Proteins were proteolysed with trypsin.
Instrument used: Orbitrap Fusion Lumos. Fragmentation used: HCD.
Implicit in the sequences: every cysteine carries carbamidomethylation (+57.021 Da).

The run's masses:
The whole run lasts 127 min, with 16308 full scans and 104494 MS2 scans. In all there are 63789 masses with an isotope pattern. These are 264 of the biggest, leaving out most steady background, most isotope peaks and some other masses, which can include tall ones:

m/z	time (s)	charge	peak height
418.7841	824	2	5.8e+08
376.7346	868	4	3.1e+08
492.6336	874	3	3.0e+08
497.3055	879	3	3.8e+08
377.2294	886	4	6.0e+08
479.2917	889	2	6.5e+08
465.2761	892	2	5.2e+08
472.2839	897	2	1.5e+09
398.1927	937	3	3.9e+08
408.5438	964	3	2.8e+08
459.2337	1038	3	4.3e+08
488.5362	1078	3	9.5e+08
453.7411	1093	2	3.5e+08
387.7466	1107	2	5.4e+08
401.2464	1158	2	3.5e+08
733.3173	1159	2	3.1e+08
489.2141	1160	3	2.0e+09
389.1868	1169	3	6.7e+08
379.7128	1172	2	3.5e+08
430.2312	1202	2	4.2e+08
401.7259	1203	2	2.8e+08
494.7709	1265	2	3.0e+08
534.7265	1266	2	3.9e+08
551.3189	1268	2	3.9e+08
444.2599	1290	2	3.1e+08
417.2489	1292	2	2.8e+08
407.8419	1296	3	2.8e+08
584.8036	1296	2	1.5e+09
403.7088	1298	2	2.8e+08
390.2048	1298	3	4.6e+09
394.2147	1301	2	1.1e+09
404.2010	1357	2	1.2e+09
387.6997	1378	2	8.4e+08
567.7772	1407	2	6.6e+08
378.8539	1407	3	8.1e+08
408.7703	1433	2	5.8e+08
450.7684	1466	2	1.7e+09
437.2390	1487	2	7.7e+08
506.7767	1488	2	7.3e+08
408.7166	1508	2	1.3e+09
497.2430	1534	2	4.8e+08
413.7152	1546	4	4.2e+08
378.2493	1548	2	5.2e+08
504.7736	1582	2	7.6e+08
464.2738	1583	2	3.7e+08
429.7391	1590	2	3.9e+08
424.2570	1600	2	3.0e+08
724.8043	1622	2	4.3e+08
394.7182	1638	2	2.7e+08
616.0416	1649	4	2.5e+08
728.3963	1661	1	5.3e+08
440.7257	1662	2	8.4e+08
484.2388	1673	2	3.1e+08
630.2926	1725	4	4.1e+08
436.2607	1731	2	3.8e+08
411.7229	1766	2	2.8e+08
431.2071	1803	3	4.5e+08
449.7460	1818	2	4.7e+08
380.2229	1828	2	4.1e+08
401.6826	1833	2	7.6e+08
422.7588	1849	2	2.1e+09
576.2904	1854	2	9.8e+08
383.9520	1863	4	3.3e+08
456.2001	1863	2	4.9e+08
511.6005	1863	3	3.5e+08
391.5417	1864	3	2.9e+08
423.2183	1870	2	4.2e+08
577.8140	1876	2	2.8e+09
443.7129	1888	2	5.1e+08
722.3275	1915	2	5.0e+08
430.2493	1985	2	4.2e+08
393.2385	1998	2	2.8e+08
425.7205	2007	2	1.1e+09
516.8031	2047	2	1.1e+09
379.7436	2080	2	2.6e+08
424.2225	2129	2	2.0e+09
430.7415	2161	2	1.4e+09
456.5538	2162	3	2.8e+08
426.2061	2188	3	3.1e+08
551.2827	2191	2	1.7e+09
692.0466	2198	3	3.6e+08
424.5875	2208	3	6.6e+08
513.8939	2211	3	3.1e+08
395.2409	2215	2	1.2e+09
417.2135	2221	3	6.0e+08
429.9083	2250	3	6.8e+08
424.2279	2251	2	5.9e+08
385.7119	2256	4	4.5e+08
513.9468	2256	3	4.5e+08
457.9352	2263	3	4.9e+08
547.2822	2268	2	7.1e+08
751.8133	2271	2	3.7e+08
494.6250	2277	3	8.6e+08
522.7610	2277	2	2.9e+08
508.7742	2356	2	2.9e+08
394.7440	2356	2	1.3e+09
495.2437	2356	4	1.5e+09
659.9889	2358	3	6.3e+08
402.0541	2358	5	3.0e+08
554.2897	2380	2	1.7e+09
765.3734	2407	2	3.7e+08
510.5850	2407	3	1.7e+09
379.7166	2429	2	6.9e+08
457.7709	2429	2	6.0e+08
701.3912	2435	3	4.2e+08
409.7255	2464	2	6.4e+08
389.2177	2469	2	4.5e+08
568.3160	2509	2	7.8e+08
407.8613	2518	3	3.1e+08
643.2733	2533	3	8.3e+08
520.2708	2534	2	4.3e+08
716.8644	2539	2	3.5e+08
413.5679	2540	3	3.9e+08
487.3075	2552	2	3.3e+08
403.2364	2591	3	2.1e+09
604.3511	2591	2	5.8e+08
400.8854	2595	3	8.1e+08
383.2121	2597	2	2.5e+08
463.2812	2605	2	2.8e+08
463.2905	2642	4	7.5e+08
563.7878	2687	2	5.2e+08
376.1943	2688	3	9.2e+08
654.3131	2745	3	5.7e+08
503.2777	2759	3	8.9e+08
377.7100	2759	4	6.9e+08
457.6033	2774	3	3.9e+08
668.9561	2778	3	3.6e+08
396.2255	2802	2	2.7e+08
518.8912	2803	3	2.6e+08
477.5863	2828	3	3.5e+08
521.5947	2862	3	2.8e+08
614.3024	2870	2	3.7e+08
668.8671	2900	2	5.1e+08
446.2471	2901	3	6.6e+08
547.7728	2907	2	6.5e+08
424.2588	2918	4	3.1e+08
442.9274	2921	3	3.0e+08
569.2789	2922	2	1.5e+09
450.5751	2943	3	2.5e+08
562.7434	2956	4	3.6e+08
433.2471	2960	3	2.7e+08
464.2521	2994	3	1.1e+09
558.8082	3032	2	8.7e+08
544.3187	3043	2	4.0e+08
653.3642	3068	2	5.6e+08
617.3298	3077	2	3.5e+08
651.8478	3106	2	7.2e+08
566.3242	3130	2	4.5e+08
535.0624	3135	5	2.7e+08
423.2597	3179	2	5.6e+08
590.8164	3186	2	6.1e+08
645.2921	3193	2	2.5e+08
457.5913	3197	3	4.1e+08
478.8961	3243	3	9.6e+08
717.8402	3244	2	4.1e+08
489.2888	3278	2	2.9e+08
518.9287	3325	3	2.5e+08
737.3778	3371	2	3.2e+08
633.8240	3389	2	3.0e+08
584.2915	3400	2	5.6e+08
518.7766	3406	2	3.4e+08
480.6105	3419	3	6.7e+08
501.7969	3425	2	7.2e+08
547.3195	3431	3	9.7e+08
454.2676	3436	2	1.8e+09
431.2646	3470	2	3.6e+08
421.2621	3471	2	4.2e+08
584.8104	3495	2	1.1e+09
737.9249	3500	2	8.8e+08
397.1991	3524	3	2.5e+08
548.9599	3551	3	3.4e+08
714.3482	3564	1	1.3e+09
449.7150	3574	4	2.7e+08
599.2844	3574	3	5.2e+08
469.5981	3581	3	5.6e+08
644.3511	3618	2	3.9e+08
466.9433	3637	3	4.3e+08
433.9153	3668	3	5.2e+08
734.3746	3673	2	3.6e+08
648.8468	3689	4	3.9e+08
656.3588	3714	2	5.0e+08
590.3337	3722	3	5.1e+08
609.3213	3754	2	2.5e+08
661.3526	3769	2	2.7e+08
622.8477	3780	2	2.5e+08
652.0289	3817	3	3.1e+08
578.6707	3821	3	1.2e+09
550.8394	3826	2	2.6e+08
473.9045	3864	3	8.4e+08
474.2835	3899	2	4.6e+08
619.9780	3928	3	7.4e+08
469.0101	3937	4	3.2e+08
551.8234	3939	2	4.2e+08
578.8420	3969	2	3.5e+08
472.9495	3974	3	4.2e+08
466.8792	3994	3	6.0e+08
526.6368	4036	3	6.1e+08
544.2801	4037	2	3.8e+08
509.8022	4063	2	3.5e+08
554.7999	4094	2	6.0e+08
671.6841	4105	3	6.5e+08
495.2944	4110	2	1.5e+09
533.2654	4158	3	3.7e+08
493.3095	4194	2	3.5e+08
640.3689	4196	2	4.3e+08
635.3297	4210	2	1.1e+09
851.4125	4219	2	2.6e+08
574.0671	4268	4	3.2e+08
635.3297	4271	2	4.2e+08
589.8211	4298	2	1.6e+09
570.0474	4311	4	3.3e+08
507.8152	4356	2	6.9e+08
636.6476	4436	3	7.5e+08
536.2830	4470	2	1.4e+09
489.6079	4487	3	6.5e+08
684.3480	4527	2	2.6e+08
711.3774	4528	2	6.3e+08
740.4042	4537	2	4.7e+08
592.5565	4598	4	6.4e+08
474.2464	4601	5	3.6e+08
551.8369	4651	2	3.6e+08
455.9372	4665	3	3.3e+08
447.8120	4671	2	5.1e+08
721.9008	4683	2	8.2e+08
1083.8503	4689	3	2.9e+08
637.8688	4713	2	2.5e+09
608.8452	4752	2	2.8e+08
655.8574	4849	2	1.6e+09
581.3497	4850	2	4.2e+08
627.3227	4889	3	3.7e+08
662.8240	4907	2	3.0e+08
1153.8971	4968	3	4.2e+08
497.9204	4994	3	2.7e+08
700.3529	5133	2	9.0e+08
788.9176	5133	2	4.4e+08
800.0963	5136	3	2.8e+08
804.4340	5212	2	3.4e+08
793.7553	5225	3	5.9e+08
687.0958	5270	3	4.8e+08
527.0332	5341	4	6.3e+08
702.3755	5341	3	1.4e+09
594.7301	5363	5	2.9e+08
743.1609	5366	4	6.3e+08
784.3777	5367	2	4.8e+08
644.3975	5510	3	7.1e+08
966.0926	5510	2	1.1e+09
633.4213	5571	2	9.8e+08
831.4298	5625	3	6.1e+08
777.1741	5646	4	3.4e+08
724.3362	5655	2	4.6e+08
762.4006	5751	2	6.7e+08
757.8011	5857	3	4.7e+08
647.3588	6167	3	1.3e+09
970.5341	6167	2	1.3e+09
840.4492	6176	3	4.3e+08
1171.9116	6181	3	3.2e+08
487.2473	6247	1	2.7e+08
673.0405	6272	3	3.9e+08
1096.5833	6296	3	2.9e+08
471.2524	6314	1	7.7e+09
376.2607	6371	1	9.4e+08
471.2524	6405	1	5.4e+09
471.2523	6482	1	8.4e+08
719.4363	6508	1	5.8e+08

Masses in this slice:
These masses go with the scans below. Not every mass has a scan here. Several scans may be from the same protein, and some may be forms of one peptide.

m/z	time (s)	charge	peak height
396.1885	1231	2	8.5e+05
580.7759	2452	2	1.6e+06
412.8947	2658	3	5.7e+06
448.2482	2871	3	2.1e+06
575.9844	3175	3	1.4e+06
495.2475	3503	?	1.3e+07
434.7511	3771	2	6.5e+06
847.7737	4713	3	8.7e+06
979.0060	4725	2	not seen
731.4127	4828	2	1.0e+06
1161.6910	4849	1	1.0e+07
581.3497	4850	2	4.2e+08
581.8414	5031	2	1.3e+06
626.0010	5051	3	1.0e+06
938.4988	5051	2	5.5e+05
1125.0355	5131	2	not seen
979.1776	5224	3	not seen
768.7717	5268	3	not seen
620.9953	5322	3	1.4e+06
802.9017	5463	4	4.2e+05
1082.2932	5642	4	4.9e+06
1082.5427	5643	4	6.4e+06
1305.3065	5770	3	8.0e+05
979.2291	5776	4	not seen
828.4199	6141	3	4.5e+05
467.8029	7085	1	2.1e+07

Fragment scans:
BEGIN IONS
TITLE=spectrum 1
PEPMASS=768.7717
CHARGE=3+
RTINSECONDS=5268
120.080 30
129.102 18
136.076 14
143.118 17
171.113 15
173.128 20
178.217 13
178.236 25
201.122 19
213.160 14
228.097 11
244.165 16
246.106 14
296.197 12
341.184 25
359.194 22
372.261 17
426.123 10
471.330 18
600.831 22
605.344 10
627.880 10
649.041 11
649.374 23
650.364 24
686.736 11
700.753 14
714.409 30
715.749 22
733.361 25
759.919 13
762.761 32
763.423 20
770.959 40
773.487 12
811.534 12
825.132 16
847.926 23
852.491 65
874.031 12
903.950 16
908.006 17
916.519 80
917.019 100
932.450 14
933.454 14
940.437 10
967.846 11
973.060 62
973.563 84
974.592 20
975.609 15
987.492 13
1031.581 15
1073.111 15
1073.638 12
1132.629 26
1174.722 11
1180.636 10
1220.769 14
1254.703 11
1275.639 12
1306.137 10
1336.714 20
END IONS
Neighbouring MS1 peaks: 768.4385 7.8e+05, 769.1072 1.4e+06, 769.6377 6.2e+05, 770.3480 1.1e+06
Fragment matches:
600.831 → y10^2
650.364 → y11^2 +V
714.409 → y12^2 +K
770.959 → y13^2 +L
852.491 → y14^2 +Y
916.519 → y15^2 +Q
973.060 → y16^2 +L
686.736 → y17^3 +I
1073.111 → y18^2 +S
715.749 → y18^3
246.106 → b3 +SAS
359.194 → b4 +I
908.006 → y15-NH3^2
228.097 → b3-H2O
341.184 → b4-H2O
762.761 → precursor-NH3^3
136.076 → imm Y
917.019 → y15^2 iso1
973.563 → y16^2 iso1
Proposed sequence: SASILQYLKVPLVDRATCLR with an M+1 precursor
Chance of being right: 90%
Not ruled out: none found

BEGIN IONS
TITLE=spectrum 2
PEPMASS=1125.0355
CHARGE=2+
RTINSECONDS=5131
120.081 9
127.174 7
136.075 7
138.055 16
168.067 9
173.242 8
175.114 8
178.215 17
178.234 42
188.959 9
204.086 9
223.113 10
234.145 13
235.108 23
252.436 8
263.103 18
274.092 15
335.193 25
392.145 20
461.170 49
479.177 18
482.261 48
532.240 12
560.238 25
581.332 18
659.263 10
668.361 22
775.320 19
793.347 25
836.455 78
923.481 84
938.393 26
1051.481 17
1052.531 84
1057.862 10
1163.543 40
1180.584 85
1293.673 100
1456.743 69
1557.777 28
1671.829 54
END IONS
Fragment matches:
234.145 → y2 +SK
335.193 → y3 +T
482.261 → y4 +F
581.332 → y5 +V
668.361 → y6 +S
836.455 → y8 +PA
923.481 → y9 +S
1052.531 → y10 +E
1180.584 → y11 +Q
1293.673 → y12 +L
1456.743 → y13 +Y
1557.777 → y14 +T
1671.829 → y15 +N
263.103 → b2 +DF
392.145 → b3 +E
479.177 → b4 +S
793.347 → b7 +VNT
1163.543 → y11-NH3
461.170 → b4-H2O
560.238 → b5-H2O
775.320 → b7-H2O
938.393 → b8-H2O
1051.481 → b9-H2O
235.108 → a2
120.081 → imm F
136.075 → imm Y
Proposed sequence: DFESVNTYLQESPASVFTSK
Chance of being right: 99%
Not ruled out: none found

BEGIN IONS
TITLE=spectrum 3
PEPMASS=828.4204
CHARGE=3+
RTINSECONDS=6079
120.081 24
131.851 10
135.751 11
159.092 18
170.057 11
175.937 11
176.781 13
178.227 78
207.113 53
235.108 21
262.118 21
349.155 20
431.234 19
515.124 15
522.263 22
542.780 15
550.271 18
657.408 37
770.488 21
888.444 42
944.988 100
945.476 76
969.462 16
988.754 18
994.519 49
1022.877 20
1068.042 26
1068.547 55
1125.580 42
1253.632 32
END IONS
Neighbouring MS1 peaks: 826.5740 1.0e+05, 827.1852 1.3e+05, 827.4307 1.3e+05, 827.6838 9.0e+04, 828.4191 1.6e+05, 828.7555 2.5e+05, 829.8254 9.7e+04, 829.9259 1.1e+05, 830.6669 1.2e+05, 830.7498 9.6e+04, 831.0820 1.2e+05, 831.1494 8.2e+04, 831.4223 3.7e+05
Fragment matches:
522.263 → y4
969.462 → y8
1068.547 → y9 +V
1253.632 → y12 +GGA
888.444 → y17^2
944.988 → y18^2 +L
994.519 → y19^2 +V
1068.042 → y20^2 +F
235.108 → b2 +SF
349.155 → b3 +N
207.113 → a2
262.118 → int(FN)
120.081 → imm F
Proposed sequence: SFNFVLSANLHGGAVVANYPYDK
Chance of being right: 90%
Not ruled out: none found

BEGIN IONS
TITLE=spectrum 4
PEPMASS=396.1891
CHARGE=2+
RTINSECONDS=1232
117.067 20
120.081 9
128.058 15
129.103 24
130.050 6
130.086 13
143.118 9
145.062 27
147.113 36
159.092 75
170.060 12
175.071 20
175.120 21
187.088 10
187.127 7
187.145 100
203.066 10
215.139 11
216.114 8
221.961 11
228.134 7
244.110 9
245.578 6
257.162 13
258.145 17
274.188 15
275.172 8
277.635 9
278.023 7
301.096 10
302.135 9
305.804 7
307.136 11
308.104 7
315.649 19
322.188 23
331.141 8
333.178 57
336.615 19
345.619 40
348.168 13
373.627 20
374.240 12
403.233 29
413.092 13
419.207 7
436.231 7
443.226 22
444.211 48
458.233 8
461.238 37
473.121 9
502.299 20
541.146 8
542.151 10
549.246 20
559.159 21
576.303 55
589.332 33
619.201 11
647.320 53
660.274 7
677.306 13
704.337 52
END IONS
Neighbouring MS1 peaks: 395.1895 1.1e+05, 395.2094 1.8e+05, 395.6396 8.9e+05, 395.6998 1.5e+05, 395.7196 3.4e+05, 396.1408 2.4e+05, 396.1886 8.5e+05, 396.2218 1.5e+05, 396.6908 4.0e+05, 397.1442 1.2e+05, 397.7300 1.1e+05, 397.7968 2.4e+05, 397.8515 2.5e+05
Fragment matches:
147.113 → y1 +K
333.178 → y3 +GE
461.238 → y4 +Q
647.320 → y5 +W
704.337 → y6 +G
145.062 → b2 +SG
331.141 → b3 +W
129.103 → y1-H2O
130.086 → y1-NH3
258.145 → y2-H2O
443.226 → y4-H2O
444.211 → y4-NH3
315.649 → y5-NH3^2
117.067 → a2
159.092 → imm W
Proposed sequence: SGWQGEK
Chance of being right: 95%
Not ruled out: none found

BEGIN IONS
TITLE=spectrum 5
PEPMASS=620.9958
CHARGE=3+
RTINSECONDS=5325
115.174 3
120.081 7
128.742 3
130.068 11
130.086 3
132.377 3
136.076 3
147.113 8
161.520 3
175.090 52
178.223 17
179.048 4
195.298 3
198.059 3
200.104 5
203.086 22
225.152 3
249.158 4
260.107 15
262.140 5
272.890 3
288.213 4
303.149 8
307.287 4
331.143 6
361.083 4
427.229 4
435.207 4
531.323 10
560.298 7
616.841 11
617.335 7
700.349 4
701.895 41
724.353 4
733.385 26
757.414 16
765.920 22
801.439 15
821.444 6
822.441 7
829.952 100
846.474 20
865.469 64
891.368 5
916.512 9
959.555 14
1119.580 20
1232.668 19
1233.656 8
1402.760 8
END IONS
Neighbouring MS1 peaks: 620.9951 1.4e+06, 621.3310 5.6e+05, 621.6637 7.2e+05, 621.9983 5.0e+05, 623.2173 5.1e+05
Fragment matches:
147.113 → y1 +K
262.140 → y2 +D
531.323 → y4 +RI
733.385 → y6 +SD
846.474 → y7 +L
959.555 → y8 +L
1119.580 → y9 +C
560.298 → y9^2
1232.668 → y10 +L
616.841 → y10^2
1402.760 → y12 +GL
701.895 → y12^2
765.920 → y13^2 +Q
801.439 → y14^2 +A
829.952 → y15^2 +G
865.469 → y16^2 +A
203.086 → b2 +MA
260.107 → b3 +G
331.143 → b4 +A
130.086 → y1-NH3
757.414 → y13-NH3^2
821.444 → y15-NH3^2
175.090 → a2
303.149 → a4
200.104 → int(AQ)
Proposed sequence: MAGAQGLLCLLSDRIDK
Chance of being right: 99%
Not ruled out: none found

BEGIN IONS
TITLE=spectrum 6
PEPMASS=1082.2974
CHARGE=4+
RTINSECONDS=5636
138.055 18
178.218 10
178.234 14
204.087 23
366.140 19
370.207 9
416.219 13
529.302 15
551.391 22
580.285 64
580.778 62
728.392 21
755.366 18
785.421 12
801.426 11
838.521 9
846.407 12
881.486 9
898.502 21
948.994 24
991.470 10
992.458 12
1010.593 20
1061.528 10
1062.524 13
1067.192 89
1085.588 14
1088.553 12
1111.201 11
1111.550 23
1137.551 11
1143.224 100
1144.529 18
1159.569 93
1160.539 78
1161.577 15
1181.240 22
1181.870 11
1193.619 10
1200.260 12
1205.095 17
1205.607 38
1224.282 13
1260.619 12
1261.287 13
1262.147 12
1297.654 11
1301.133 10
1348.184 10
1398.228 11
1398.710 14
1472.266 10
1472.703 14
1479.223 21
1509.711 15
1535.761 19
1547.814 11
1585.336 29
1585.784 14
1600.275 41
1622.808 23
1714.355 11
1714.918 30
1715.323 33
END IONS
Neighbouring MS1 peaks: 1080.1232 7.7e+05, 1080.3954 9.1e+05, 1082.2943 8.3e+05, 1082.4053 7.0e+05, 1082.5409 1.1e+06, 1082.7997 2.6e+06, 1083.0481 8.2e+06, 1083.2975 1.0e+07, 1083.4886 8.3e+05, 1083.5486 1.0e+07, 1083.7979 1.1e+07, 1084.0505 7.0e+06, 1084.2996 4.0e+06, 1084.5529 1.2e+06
Fragment matches:
1010.593 → y9
948.994 → y16^2
1161.577 → y19^2 +FYD
1205.095 → y20^2 +S
1398.228 → y24^2
1600.275 → y27^2 +PCF
1067.192 → y27^3
1714.355 → y29^2 +PM
1143.224 → y29^3
529.302 → b6
728.392 → b8 +QA
785.421 → b9 +G
898.502 → b10 +I
881.486 → b10-NH3
1205.607 → y20^2 iso1
Proposed sequence: AISTGVQAGIPMPCFTTALSFYDGYRHEMLPANLIQAQR with an M+1 precursor
Chance of being right: 90%
Not ruled out: none found

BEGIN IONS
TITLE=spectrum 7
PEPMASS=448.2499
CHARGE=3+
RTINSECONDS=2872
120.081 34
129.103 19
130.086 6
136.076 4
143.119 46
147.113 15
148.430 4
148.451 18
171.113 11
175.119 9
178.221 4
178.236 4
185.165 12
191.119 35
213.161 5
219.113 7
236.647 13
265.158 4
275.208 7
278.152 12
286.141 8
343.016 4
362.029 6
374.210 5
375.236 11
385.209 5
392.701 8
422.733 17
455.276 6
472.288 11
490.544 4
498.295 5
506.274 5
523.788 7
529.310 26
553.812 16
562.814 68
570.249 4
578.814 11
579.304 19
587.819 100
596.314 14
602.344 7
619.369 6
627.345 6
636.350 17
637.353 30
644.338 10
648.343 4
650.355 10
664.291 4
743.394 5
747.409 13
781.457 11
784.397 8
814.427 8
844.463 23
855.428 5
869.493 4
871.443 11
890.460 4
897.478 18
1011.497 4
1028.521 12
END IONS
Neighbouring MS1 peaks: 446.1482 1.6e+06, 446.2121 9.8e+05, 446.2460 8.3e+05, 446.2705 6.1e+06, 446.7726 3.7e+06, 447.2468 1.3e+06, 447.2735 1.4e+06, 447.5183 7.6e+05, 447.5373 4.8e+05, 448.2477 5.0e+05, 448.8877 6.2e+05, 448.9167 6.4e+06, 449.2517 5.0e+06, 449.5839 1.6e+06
Fragment matches:
175.119 → y1 +R
375.236 → y3 +SI
472.288 → y4 +P
236.647 → y4^2
529.310 → y5 +G
265.158 → y5^2
644.338 → y6 +D
855.428 → y9 +GGP
506.274 → y10^2 +R
562.814 → y11^2 +L
636.350 → y12^2 +F
219.113 → b2 +AF
602.344 → b6
814.427 → b8 +PD
871.443 → b9 +G
553.812 → y11-H2O^2
627.345 → y12-H2O^2
191.119 → a2
120.081 → imm F
Proposed sequence: AFLRGGPDGPSIR
Chance of being right: 90%
Not ruled out: none found

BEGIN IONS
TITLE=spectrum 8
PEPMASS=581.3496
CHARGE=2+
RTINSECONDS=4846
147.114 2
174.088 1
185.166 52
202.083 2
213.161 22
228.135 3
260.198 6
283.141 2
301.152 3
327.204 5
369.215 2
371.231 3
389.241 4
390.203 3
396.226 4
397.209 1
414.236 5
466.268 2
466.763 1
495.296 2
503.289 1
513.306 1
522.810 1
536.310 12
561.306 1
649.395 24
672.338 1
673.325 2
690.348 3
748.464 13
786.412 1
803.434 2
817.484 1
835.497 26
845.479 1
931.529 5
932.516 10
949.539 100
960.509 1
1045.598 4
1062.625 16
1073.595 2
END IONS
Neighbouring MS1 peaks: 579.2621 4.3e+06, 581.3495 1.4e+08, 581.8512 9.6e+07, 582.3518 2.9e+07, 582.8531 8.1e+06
Fragment matches:
147.114 → y1 +K
260.198 → y2 +L
389.241 → y3 +E
536.310 → y4 +F
649.395 → y5 +L
748.464 → y6 +V
835.497 → y7 +S
949.539 → y8 +N
1062.625 → y9 +L
213.161 → b2 +VL
327.204 → b3 +N
414.236 → b4 +S
513.306 → b5 +V
371.231 → y3-H2O
817.484 → y7-H2O
931.529 → y8-H2O
932.516 → y8-NH3
466.268 → y8-H2O^2
466.763 → y8-NH3^2
1045.598 → y9-NH3
522.810 → y9-H2O^2
396.226 → b4-H2O
397.209 → b4-NH3
495.296 → b5-H2O
185.166 → a2
174.088 → int(NS-CO)
202.083 → int(NS)
228.135 → int(LN)
283.141 → int(NSV-H2O)
301.152 → int(NSV)
390.203 → int(LFE)
503.289 → int(LFEL)
Proposed sequence: VLNSVLFELK
Chance of being right: 99%
Not ruled out: none found

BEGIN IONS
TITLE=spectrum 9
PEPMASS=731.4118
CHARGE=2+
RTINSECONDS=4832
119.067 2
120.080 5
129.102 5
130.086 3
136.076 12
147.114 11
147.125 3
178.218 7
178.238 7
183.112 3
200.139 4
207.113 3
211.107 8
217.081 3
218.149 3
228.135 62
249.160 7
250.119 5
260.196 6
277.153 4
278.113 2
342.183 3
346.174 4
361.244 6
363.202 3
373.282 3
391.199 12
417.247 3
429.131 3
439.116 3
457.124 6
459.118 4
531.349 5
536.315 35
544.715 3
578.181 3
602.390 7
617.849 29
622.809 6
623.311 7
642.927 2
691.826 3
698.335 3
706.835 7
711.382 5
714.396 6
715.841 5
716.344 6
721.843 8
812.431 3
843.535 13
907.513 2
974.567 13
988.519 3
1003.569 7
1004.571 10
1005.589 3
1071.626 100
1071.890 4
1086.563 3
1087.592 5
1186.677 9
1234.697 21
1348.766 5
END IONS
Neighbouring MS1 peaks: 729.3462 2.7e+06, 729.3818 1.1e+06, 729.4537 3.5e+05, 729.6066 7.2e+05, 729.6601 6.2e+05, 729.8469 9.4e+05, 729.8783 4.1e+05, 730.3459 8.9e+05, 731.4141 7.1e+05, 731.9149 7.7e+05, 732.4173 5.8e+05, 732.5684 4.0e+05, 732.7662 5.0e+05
Fragment matches:
147.114 → y1 +K
260.196 → y2 +L
361.244 → y3 +T
531.349 → y5 +AV
602.390 → y6 +A
843.535 → y8 +LQ
974.567 → y9 +M
1071.626 → y10 +P
536.315 → y10^2
1234.697 → y11 +Y
617.849 → y11^2
228.135 → b2 +IN
391.199 → b3 +Y
129.102 → y1-H2O
130.086 → y1-NH3
211.107 → b2-NH3
200.139 → a2
363.202 → a3
250.119 → int(NY-CO)
278.113 → int(NY)
342.183 → int(PML)
136.076 → imm Y
Proposed sequence: INYPMLQAAVTLK
Chance of being right: 99%
Not ruled out: none found

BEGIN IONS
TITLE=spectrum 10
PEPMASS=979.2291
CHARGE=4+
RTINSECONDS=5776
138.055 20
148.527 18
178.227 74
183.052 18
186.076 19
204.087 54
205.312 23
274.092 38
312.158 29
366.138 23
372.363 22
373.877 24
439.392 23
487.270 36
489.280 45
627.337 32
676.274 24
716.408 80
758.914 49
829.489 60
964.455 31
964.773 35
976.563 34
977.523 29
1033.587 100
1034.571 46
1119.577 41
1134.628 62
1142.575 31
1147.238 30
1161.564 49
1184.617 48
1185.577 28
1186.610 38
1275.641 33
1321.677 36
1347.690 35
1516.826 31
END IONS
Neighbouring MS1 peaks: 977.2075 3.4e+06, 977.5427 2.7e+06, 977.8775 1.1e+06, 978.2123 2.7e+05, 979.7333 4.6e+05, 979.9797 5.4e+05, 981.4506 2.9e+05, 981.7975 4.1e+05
Fragment matches:
489.280 → y4
716.408 → y6 +NI
829.489 → y7 +I
976.563 → y8 +F
1033.587 → y9 +G
1134.628 → y10 +T
1516.826 → y14
758.914 → y14^2
1161.564 → y21^2
627.337 → b6
312.158 → int(PVD)
Proposed sequence: ESPLSLYNEELVSMNVQGDYEPVDATGFININSLR
Chance of being right: 90%
Not ruled out: none found

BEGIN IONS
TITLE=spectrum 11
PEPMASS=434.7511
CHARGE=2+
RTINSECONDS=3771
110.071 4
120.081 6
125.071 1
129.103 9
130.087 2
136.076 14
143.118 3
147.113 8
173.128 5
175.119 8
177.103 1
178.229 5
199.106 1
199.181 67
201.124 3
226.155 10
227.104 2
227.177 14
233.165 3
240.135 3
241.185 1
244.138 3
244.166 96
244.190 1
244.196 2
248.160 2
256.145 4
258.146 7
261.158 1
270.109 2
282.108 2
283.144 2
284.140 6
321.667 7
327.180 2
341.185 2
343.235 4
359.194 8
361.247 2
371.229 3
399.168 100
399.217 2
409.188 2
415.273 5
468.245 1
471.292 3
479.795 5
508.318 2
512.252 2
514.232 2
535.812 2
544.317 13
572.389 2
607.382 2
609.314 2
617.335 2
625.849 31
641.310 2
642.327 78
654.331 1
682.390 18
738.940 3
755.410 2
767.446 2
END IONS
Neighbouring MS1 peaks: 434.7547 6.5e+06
Fragment matches:
147.113 → y1 +K
244.166 → y2 +P
359.194 → y3 +D
642.327 → y5 +PW
321.667 → y5^2
755.410 → y6 +L
227.177 → b2 +LL
129.103 → y1-H2O
130.087 → y1-NH3
226.155 → y2-H2O
341.185 → y3-H2O
199.181 → a2
256.145 → int(PW-CO)
284.140 → int(PW)
399.168 → int(PWD)
512.252 → int(LPWD)
Proposed sequence: LLPWDPK
Chance of being right: 95%
Not ruled out: none found

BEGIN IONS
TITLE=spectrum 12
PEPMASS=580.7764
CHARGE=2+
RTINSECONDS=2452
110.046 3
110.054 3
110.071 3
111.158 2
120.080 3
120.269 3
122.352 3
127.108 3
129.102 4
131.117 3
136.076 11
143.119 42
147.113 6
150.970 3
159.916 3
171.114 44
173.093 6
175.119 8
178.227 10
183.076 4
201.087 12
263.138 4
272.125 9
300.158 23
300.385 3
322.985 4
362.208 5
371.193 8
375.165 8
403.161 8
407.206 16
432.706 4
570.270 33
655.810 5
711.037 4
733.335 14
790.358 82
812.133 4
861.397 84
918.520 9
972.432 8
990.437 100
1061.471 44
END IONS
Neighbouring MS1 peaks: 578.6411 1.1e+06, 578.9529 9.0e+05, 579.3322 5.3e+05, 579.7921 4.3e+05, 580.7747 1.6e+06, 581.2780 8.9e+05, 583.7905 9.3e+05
Fragment matches:
175.119 → y1 +R
407.206 → y3 +TM
570.270 → y4 +Y
733.335 → y5 +Y
790.358 → y6 +G
861.397 → y7 +A
990.437 → y8 +E
1061.471 → y9 +A
171.114 → b2 +VA
300.158 → b3 +E
371.193 → b4 +A
972.432 → y8-H2O
143.119 → a2
173.093 → int(AE-CO)
183.076 → int(AE-H2O)
201.087 → int(AE)
272.125 → int(AEA)
136.076 → imm Y
Proposed sequence: VAEAGYYTMR
Chance of being right: 99%
Not ruled out: none found

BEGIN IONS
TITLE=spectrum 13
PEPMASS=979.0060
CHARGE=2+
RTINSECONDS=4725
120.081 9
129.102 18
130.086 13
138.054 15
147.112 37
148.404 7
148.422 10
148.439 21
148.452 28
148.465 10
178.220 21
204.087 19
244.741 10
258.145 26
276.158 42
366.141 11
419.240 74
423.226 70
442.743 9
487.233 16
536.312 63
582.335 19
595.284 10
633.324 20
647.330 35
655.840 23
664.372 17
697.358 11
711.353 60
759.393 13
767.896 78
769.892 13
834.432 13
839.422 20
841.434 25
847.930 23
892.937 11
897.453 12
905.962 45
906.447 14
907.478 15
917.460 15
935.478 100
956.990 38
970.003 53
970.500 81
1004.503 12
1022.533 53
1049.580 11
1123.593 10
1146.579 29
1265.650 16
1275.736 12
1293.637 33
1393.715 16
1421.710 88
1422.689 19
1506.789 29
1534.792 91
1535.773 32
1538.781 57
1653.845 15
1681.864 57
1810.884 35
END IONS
Fragment matches:
147.112 → y1 +K
276.158 → y2 +E
423.226 → y3 +F
536.312 → y4 +L
664.372 → y5 +Q
1022.533 → y8 +PNF
1123.593 → y9 +T
1538.781 → y14
769.892 → y14^2
847.930 → y15^2 +R
419.240 → b3 +YVR
834.432 → b8
935.478 → b9 +T
1146.579 → b11 +PN
1293.637 → b12 +F
647.330 → b12^2
1421.710 → b13 +Q
711.353 → b13^2
1534.792 → b14 +L
767.896 → b14^2
1681.864 → b15 +F
841.434 → b15^2
1810.884 → b16 +E
905.962 → b16^2
129.102 → y1-H2O
130.086 → y1-NH3
258.145 → y2-H2O
907.478 → y7-H2O
655.840 → y11-NH3^2
839.422 → y15-NH3^2
917.460 → b9-H2O
759.393 → b14-NH3^2
897.453 → b16-NH3^2
1265.650 → a12
1393.715 → a13
1506.789 → a14
970.003 → precursor-H2O^2
970.500 → precursor-NH3^2
487.233 → int(PNFQ)
120.081 → imm F
Proposed sequence: YVRPGGGFTPNFQLFEK
Chance of being right: 99%
Not ruled out: none found

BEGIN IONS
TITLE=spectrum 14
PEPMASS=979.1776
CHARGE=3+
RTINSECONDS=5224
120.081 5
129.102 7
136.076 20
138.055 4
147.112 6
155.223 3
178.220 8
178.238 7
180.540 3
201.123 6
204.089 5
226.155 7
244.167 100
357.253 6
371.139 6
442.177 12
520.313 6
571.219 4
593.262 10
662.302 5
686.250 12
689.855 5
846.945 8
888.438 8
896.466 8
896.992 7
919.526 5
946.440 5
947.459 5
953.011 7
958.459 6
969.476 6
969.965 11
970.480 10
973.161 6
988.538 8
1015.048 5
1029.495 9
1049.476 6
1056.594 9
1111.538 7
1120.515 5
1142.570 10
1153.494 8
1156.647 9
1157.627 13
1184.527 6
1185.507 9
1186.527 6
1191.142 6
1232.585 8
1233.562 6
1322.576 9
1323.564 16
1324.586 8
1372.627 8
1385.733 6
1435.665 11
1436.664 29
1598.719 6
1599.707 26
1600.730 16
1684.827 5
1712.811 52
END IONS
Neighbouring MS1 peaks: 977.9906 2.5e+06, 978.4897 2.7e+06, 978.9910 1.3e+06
Fragment matches:
958.459 → y9
1029.495 → y10 +A
1142.570 → y11 +L
689.855 → y13^2 +HV
846.945 → b16^2
896.466 → b17^2 +V
953.011 → b18^2 +L
988.538 → b19^2 +A
1111.538 → y21-NH3^2
1015.048 → b20-H2O^2
120.081 → imm F
Proposed sequence: RAAVAPEEVSEVIFGHVLAAGCGQNPVR with an M+2 precursor
Chance of being right: 60%
Not ruled out: none found

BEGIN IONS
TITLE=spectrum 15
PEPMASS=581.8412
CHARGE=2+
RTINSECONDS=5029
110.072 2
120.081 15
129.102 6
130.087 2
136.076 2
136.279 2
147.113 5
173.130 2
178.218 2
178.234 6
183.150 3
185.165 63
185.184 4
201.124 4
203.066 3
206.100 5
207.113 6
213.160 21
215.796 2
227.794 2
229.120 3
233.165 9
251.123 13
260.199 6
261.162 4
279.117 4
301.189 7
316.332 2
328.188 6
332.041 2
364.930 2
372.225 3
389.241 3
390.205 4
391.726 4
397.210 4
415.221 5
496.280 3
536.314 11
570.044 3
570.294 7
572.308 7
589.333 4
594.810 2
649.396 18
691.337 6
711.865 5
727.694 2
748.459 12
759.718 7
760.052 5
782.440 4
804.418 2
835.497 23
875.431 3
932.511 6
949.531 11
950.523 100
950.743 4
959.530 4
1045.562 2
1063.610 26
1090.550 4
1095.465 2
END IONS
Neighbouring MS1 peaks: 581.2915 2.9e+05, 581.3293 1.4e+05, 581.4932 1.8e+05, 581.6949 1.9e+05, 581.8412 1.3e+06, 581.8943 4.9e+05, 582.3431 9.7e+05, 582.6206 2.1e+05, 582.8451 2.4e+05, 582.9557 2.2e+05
Against scan 8, this peptide measures about 0.98 Da heavier. The peaks in common include that scan's b2, y1, y2, y3, y4, y5, y6 and y7. Moved by the same mass: that scan's b3 to 328.188, b4 to 415.221, y8 to 950.523, y9 to 1063.610.
Fragment matches:
147.113 → y1 +K
260.199 → y2 +L
389.241 → y3 +E
536.314 → y4 +F
649.396 → y5 +L
748.459 → y6 +V
835.497 → y7 +S
950.523 → y8 +N(+0.98)
1063.610 → y9 +L
213.160 → b2 +VL
328.188 → b3 +N(+0.98)
415.221 → b4 +S
129.102 → y1-H2O
130.087 → y1-NH3
932.511 → y8-H2O
397.210 → b4-H2O
496.280 → b5-H2O
185.165 → a2
201.124 → int(LN(+0.98)-CO)
203.066 → int(N(+0.98)S)
229.120 → int(LN(+0.98))
233.165 → int(LF-CO)
261.162 → int(LF)
390.205 → int(LFE)
120.081 → imm F
Proposed sequence: VLN(+0.98)SVLFELK
Chance of being right: 99%
Not ruled out: none found

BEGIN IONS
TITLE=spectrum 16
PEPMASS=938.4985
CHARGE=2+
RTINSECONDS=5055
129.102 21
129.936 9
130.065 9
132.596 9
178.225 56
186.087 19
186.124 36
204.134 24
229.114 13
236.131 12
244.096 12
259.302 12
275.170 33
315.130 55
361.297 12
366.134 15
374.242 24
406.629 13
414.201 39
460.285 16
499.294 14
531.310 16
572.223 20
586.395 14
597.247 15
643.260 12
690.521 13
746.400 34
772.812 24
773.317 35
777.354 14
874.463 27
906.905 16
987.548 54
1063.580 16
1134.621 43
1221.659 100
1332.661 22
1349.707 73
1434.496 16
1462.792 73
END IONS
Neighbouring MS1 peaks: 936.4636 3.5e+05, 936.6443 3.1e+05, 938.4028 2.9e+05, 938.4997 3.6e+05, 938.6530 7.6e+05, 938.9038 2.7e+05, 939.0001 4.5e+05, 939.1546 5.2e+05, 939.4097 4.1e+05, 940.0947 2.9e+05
Fragment matches:
460.285 → y4
531.310 → y5 +A
746.400 → y7 +SQ
874.463 → y8 +Q
987.548 → y9 +L
1134.621 → y10 +F
1221.659 → y11 +S
1349.707 → y12 +Q
1462.792 → y13 +L
186.087 → b2 +AN
315.130 → b3 +E
414.201 → b4 +V
129.102 → y1-H2O
1332.661 → y12-NH3
Proposed sequence: ANEVLQSFLQSQAALEK
Chance of being right: 99%
Not ruled out: none found

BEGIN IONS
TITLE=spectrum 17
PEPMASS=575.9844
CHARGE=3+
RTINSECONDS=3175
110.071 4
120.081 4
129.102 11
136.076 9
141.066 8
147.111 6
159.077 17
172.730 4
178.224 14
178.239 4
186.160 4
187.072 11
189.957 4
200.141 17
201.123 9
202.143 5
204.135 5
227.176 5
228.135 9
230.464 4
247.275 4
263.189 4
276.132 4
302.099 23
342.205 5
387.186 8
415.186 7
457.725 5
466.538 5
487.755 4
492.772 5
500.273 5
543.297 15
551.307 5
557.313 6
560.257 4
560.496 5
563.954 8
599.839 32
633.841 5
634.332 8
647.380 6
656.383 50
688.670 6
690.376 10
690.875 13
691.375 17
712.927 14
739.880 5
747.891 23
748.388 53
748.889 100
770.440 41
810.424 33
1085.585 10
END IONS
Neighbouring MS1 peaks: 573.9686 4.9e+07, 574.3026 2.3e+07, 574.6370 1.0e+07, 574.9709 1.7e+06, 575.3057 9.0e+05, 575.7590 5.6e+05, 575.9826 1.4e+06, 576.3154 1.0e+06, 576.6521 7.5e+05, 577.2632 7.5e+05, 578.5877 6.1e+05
Fragment matches:
147.111 → y1 +K
204.135 → y2 +G
492.772 → y9^2
1085.585 → y10 +T
543.297 → y10^2
599.839 → y11^2 +I
656.383 → y12^2 +L
712.927 → y13^2 +I
770.440 → y14^2 +D
187.072 → b2 +GE
302.099 → b3 +D
415.186 → b4 +I
129.102 → y1-H2O
647.380 → y12-H2O^2
159.077 → a2
387.186 → a4
342.205 → int(DIL)
110.071 → imm H
136.076 → imm Y
Proposed sequence: GEDILITGGRHPYLGK
Chance of being right: 99%
Not ruled out: none found

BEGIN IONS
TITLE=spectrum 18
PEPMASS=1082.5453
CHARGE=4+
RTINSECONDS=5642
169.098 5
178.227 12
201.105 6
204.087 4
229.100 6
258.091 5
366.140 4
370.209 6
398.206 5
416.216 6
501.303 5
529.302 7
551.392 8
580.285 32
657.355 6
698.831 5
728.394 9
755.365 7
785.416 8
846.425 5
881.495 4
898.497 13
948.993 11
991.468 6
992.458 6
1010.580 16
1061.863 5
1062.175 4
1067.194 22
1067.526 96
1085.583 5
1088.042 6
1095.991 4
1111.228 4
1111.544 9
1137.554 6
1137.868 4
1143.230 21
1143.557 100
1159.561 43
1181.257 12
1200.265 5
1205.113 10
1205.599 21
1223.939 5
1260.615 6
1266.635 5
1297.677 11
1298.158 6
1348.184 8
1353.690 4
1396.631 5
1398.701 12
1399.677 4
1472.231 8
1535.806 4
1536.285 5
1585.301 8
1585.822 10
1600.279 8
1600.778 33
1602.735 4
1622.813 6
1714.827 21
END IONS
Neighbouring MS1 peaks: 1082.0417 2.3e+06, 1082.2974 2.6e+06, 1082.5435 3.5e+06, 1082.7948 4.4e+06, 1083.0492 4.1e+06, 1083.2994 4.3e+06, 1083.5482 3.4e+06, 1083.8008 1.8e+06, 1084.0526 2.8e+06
Fragment matches:
1010.580 → y9
948.993 → y16^2
1088.042 → y18^2 +YD
1205.113 → y20^2 +SF
1600.279 → y27^2
1067.194 → y27^3
1143.230 → y29^3 +PM
529.302 → b6
657.355 → b7 +Q
728.394 → b8 +A
785.416 → b9 +G
898.497 → b10 +I
1714.827 → b17-H2O
501.303 → a6
370.209 → int(QAGI)
1067.526 → y27^3 iso1
1143.557 → y29^3 iso1
1600.778 → y27^2 iso1
Proposed sequence: AISTGVQAGIPMPCFTTALSFYDGYRHEMLPANLIQAQR with an M+2 precursor
Chance of being right: 85%
Not ruled out: none found

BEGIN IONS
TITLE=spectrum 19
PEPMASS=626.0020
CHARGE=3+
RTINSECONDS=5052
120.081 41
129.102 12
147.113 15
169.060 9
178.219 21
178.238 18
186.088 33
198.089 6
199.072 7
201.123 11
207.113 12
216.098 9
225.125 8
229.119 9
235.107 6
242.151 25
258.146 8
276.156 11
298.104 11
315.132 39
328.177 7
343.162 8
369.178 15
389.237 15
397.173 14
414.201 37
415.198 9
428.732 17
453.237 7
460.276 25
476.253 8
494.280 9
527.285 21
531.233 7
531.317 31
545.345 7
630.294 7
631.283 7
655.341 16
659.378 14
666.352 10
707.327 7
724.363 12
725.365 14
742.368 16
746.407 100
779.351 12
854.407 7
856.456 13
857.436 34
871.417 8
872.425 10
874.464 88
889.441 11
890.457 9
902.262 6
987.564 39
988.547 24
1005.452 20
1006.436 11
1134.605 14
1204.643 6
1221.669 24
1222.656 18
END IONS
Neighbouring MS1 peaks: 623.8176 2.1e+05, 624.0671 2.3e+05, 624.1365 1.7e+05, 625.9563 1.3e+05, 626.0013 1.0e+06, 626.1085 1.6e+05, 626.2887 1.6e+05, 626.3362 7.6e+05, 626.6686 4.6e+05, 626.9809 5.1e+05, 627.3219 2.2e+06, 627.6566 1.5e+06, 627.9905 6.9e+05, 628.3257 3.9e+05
The same neutral mass as scan 16, at another charge and at about the same time. Recurring here: that scan's b4, y4, y5, y7, y8, y9, y10 and y11.
Fragment matches:
147.113 → y1 +K
276.156 → y2 +E
389.237 → y3 +L
460.276 → y4 +A
531.317 → y5 +A
659.378 → y6 +Q
746.407 → y7 +S
874.464 → y8 +Q
987.564 → y9 +L
494.280 → y9^2
1134.605 → y10 +F
1221.669 → y11 +S
186.088 → b2 +AN
315.132 → b3 +E
414.201 → b4 +V
527.285 → b5 +L
655.341 → b6 +Q
742.368 → b7 +S
889.441 → b8 +F
129.102 → y1-H2O
258.146 → y2-H2O
856.456 → y8-H2O
857.436 → y8-NH3
428.732 → y8-H2O^2
1204.643 → y11-NH3
666.352 → y12-H2O^2
169.060 → b2-NH3
298.104 → b3-NH3
397.173 → b4-NH3
724.363 → b7-H2O
871.417 → b8-H2O
872.425 → b8-NH3
198.089 → int(QS-H2O)
201.123 → int(EV-CO)
207.113 → int(SF-CO)
216.098 → int(QS)
229.119 → int(EV)
235.107 → int(SF)
242.151 → int(LQ)
343.162 → int(NEV)
415.198 → int(QSQA)
476.253 → int(LQSF)
120.081 → imm F
Proposed sequence: ANEVLQSFLQSQAALEK
Chance of being right: 99%
Not ruled out: none found

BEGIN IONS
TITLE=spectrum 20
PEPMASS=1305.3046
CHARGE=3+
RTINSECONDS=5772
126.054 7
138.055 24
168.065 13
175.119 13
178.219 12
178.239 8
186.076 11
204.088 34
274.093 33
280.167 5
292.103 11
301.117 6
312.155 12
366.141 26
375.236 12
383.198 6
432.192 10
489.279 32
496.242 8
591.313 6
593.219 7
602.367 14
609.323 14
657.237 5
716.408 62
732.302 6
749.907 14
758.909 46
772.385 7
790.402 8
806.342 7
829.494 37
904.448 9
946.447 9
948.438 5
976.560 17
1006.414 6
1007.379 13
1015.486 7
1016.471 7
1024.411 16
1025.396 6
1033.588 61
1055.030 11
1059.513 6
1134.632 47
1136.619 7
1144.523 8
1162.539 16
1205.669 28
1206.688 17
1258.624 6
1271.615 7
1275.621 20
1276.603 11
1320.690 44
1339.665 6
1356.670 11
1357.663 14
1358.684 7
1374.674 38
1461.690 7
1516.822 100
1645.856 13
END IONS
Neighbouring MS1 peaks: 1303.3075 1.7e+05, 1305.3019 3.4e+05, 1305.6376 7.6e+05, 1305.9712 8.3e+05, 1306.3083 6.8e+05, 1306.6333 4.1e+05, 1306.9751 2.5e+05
Same neutral mass as scan 10, in a different charge state and at about the same time. Shared peaks include that scan's y4, y6, y7, y8, y9, y10, y14 and y14^2.
Fragment matches:
175.119 → y1 +R
375.236 → y3 +SL
489.279 → y4 +N
602.367 → y5 +I
716.408 → y6 +N
829.494 → y7 +I
976.560 → y8 +F
1033.588 → y9 +G
1134.632 → y10 +T
1205.669 → y11 +A
1320.690 → y12 +D
1516.822 → y14 +PV
758.909 → y14^2
1645.856 → y15 +E
1055.030 → y19^2
790.402 → b7
904.448 → b8 +N
1162.539 → b10 +EE
1275.621 → b11 +L
1374.674 → b12 +V
1461.690 → b13 +S
749.907 → y14-H2O^2
496.242 → b5-H2O
609.323 → b6-H2O
772.385 → b7-H2O
1015.486 → b9-H2O
1016.471 → b9-NH3
1144.523 → b10-H2O
1356.670 → b12-H2O
1357.663 → b12-NH3
301.117 → int(QGD)
312.155 → int(PVD)
432.192 → int(VSMN)
Proposed sequence: ESPLSLYNEELVSMNVQGDYEPVDATGFININSLR
Chance of being right: 99%
Not ruled out: none found

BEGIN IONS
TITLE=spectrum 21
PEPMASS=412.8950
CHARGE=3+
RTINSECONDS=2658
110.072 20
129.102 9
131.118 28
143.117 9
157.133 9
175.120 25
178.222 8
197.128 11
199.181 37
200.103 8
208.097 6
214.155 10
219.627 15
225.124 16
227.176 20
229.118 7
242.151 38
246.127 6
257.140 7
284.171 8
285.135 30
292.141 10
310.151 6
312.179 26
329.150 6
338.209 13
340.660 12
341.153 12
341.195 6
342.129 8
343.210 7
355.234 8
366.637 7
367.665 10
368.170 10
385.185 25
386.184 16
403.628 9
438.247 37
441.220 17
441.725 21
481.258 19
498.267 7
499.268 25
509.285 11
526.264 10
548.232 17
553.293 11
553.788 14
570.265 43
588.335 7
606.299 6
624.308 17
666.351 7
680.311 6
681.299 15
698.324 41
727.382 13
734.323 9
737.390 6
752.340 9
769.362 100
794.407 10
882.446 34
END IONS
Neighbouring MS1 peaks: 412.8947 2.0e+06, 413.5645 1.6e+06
Fragment matches:
175.120 → y1 +R
312.179 → y2 +H
441.220 → y3 +E
570.265 → y4 +E
698.324 → y5 +Q
769.362 → y6 +A
385.185 → y6^2
882.446 → y7 +L
441.725 → y7^2
498.267 → y8^2 +L
242.151 → b2 +LQ
355.234 → b3 +L
680.311 → y5-H2O
681.299 → y5-NH3
340.660 → y5-H2O^2
341.153 → y5-NH3^2
752.340 → y6-NH3
553.293 → y9-H2O^2
553.788 → y9-NH3^2
225.124 → b2-NH3
338.209 → b3-NH3
214.155 → a2
199.181 → int(LL-CO)
200.103 → int(AQ)
227.176 → int(LL)
329.150 → int(AQE)
110.072 → imm H
Proposed sequence: LQLLAQEEHR
Chance of being right: 99%
Not ruled out: none found
Another precursor seems to contribute: HFTILDAPGHK, 3+, precursor 412.56. Ions: y2 284.171, b2 285.135, y3 341.195, b3 386.184, y4 438.247, b4 499.268, y5 509.285, y6 624.308, b6 727.382

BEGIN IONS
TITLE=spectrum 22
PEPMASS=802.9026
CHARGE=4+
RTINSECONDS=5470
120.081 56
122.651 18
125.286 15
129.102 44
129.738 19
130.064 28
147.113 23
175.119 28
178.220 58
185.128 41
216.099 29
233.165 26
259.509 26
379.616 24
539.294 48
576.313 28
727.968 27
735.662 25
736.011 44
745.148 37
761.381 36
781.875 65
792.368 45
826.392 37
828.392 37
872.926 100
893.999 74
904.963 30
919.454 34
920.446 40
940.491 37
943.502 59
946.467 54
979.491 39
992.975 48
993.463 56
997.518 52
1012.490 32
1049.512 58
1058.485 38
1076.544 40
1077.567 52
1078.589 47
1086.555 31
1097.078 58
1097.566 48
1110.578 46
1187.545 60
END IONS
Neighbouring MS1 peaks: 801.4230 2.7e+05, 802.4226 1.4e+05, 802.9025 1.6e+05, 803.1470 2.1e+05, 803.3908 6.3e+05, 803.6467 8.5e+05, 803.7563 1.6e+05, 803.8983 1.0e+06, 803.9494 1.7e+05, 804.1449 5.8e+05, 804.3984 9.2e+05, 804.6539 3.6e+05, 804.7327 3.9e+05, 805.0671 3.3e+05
Fragment matches:
175.119 → y1 +R
576.313 → y5
761.381 → y7 +GQ
1086.555 → y10 +PDL
826.392 → y15^2
919.454 → y16^2 +W
992.975 → y17^2 +M(+15.99)
1049.512 → y18^2 +I
1110.578 → b10
120.081 → b2-NH3^2
979.491 → b9-H2O
Proposed sequence: VREDLPEGTIIM(+15.99)WLEAHDPDLGQSSQVR with an M+1 precursor
Chance of being right: 90%
Not ruled out: none found

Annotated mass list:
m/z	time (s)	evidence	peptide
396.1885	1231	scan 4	SGWQGEK
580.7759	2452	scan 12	VAEAGYYTMR
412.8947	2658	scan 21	LQLLAQEEHR
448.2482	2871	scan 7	AFLRGGPDGPSIR
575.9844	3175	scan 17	GEDILITGGRHPYLGK
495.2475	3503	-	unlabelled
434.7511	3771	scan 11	LLPWDPK
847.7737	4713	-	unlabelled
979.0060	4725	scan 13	YVRPGGGFTPNFQLFEK
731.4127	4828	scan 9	INYPMLQAAVTLK
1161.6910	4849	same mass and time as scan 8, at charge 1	VLNSVLFELK
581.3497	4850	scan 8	VLNSVLFELK
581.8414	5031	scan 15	VLN(+0.98)SVLFELK
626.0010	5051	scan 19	ANEVLQSFLQSQAALEK
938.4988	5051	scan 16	ANEVLQSFLQSQAALEK
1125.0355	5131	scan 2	DFESVNTYLQESPASVFTSK
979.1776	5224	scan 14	RAAVAPEEVSEVIFGHVLAAGCGQNPVR with an M+2 precursor (uncertain)
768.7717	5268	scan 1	SASILQYLKVPLVDRATCLR with an M+1 precursor
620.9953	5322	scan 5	MAGAQGLLCLLSDRIDK
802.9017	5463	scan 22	VREDLPEGTIIM(+15.99)WLEAHDPDLGQSSQVR with an M+1 precursor
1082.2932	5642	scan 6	AISTGVQAGIPMPCFTTALSFYDGYRHEMLPANLIQAQR with an M+1 precursor
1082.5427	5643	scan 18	AISTGVQAGIPMPCFTTALSFYDGYRHEMLPANLIQAQR with an M+2 precursor
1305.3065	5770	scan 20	ESPLSLYNEELVSMNVQGDYEPVDATGFININSLR
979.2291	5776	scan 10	ESPLSLYNEELVSMNVQGDYEPVDATGFININSLR
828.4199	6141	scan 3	SFNFVLSANLHGGAVVANYPYDK
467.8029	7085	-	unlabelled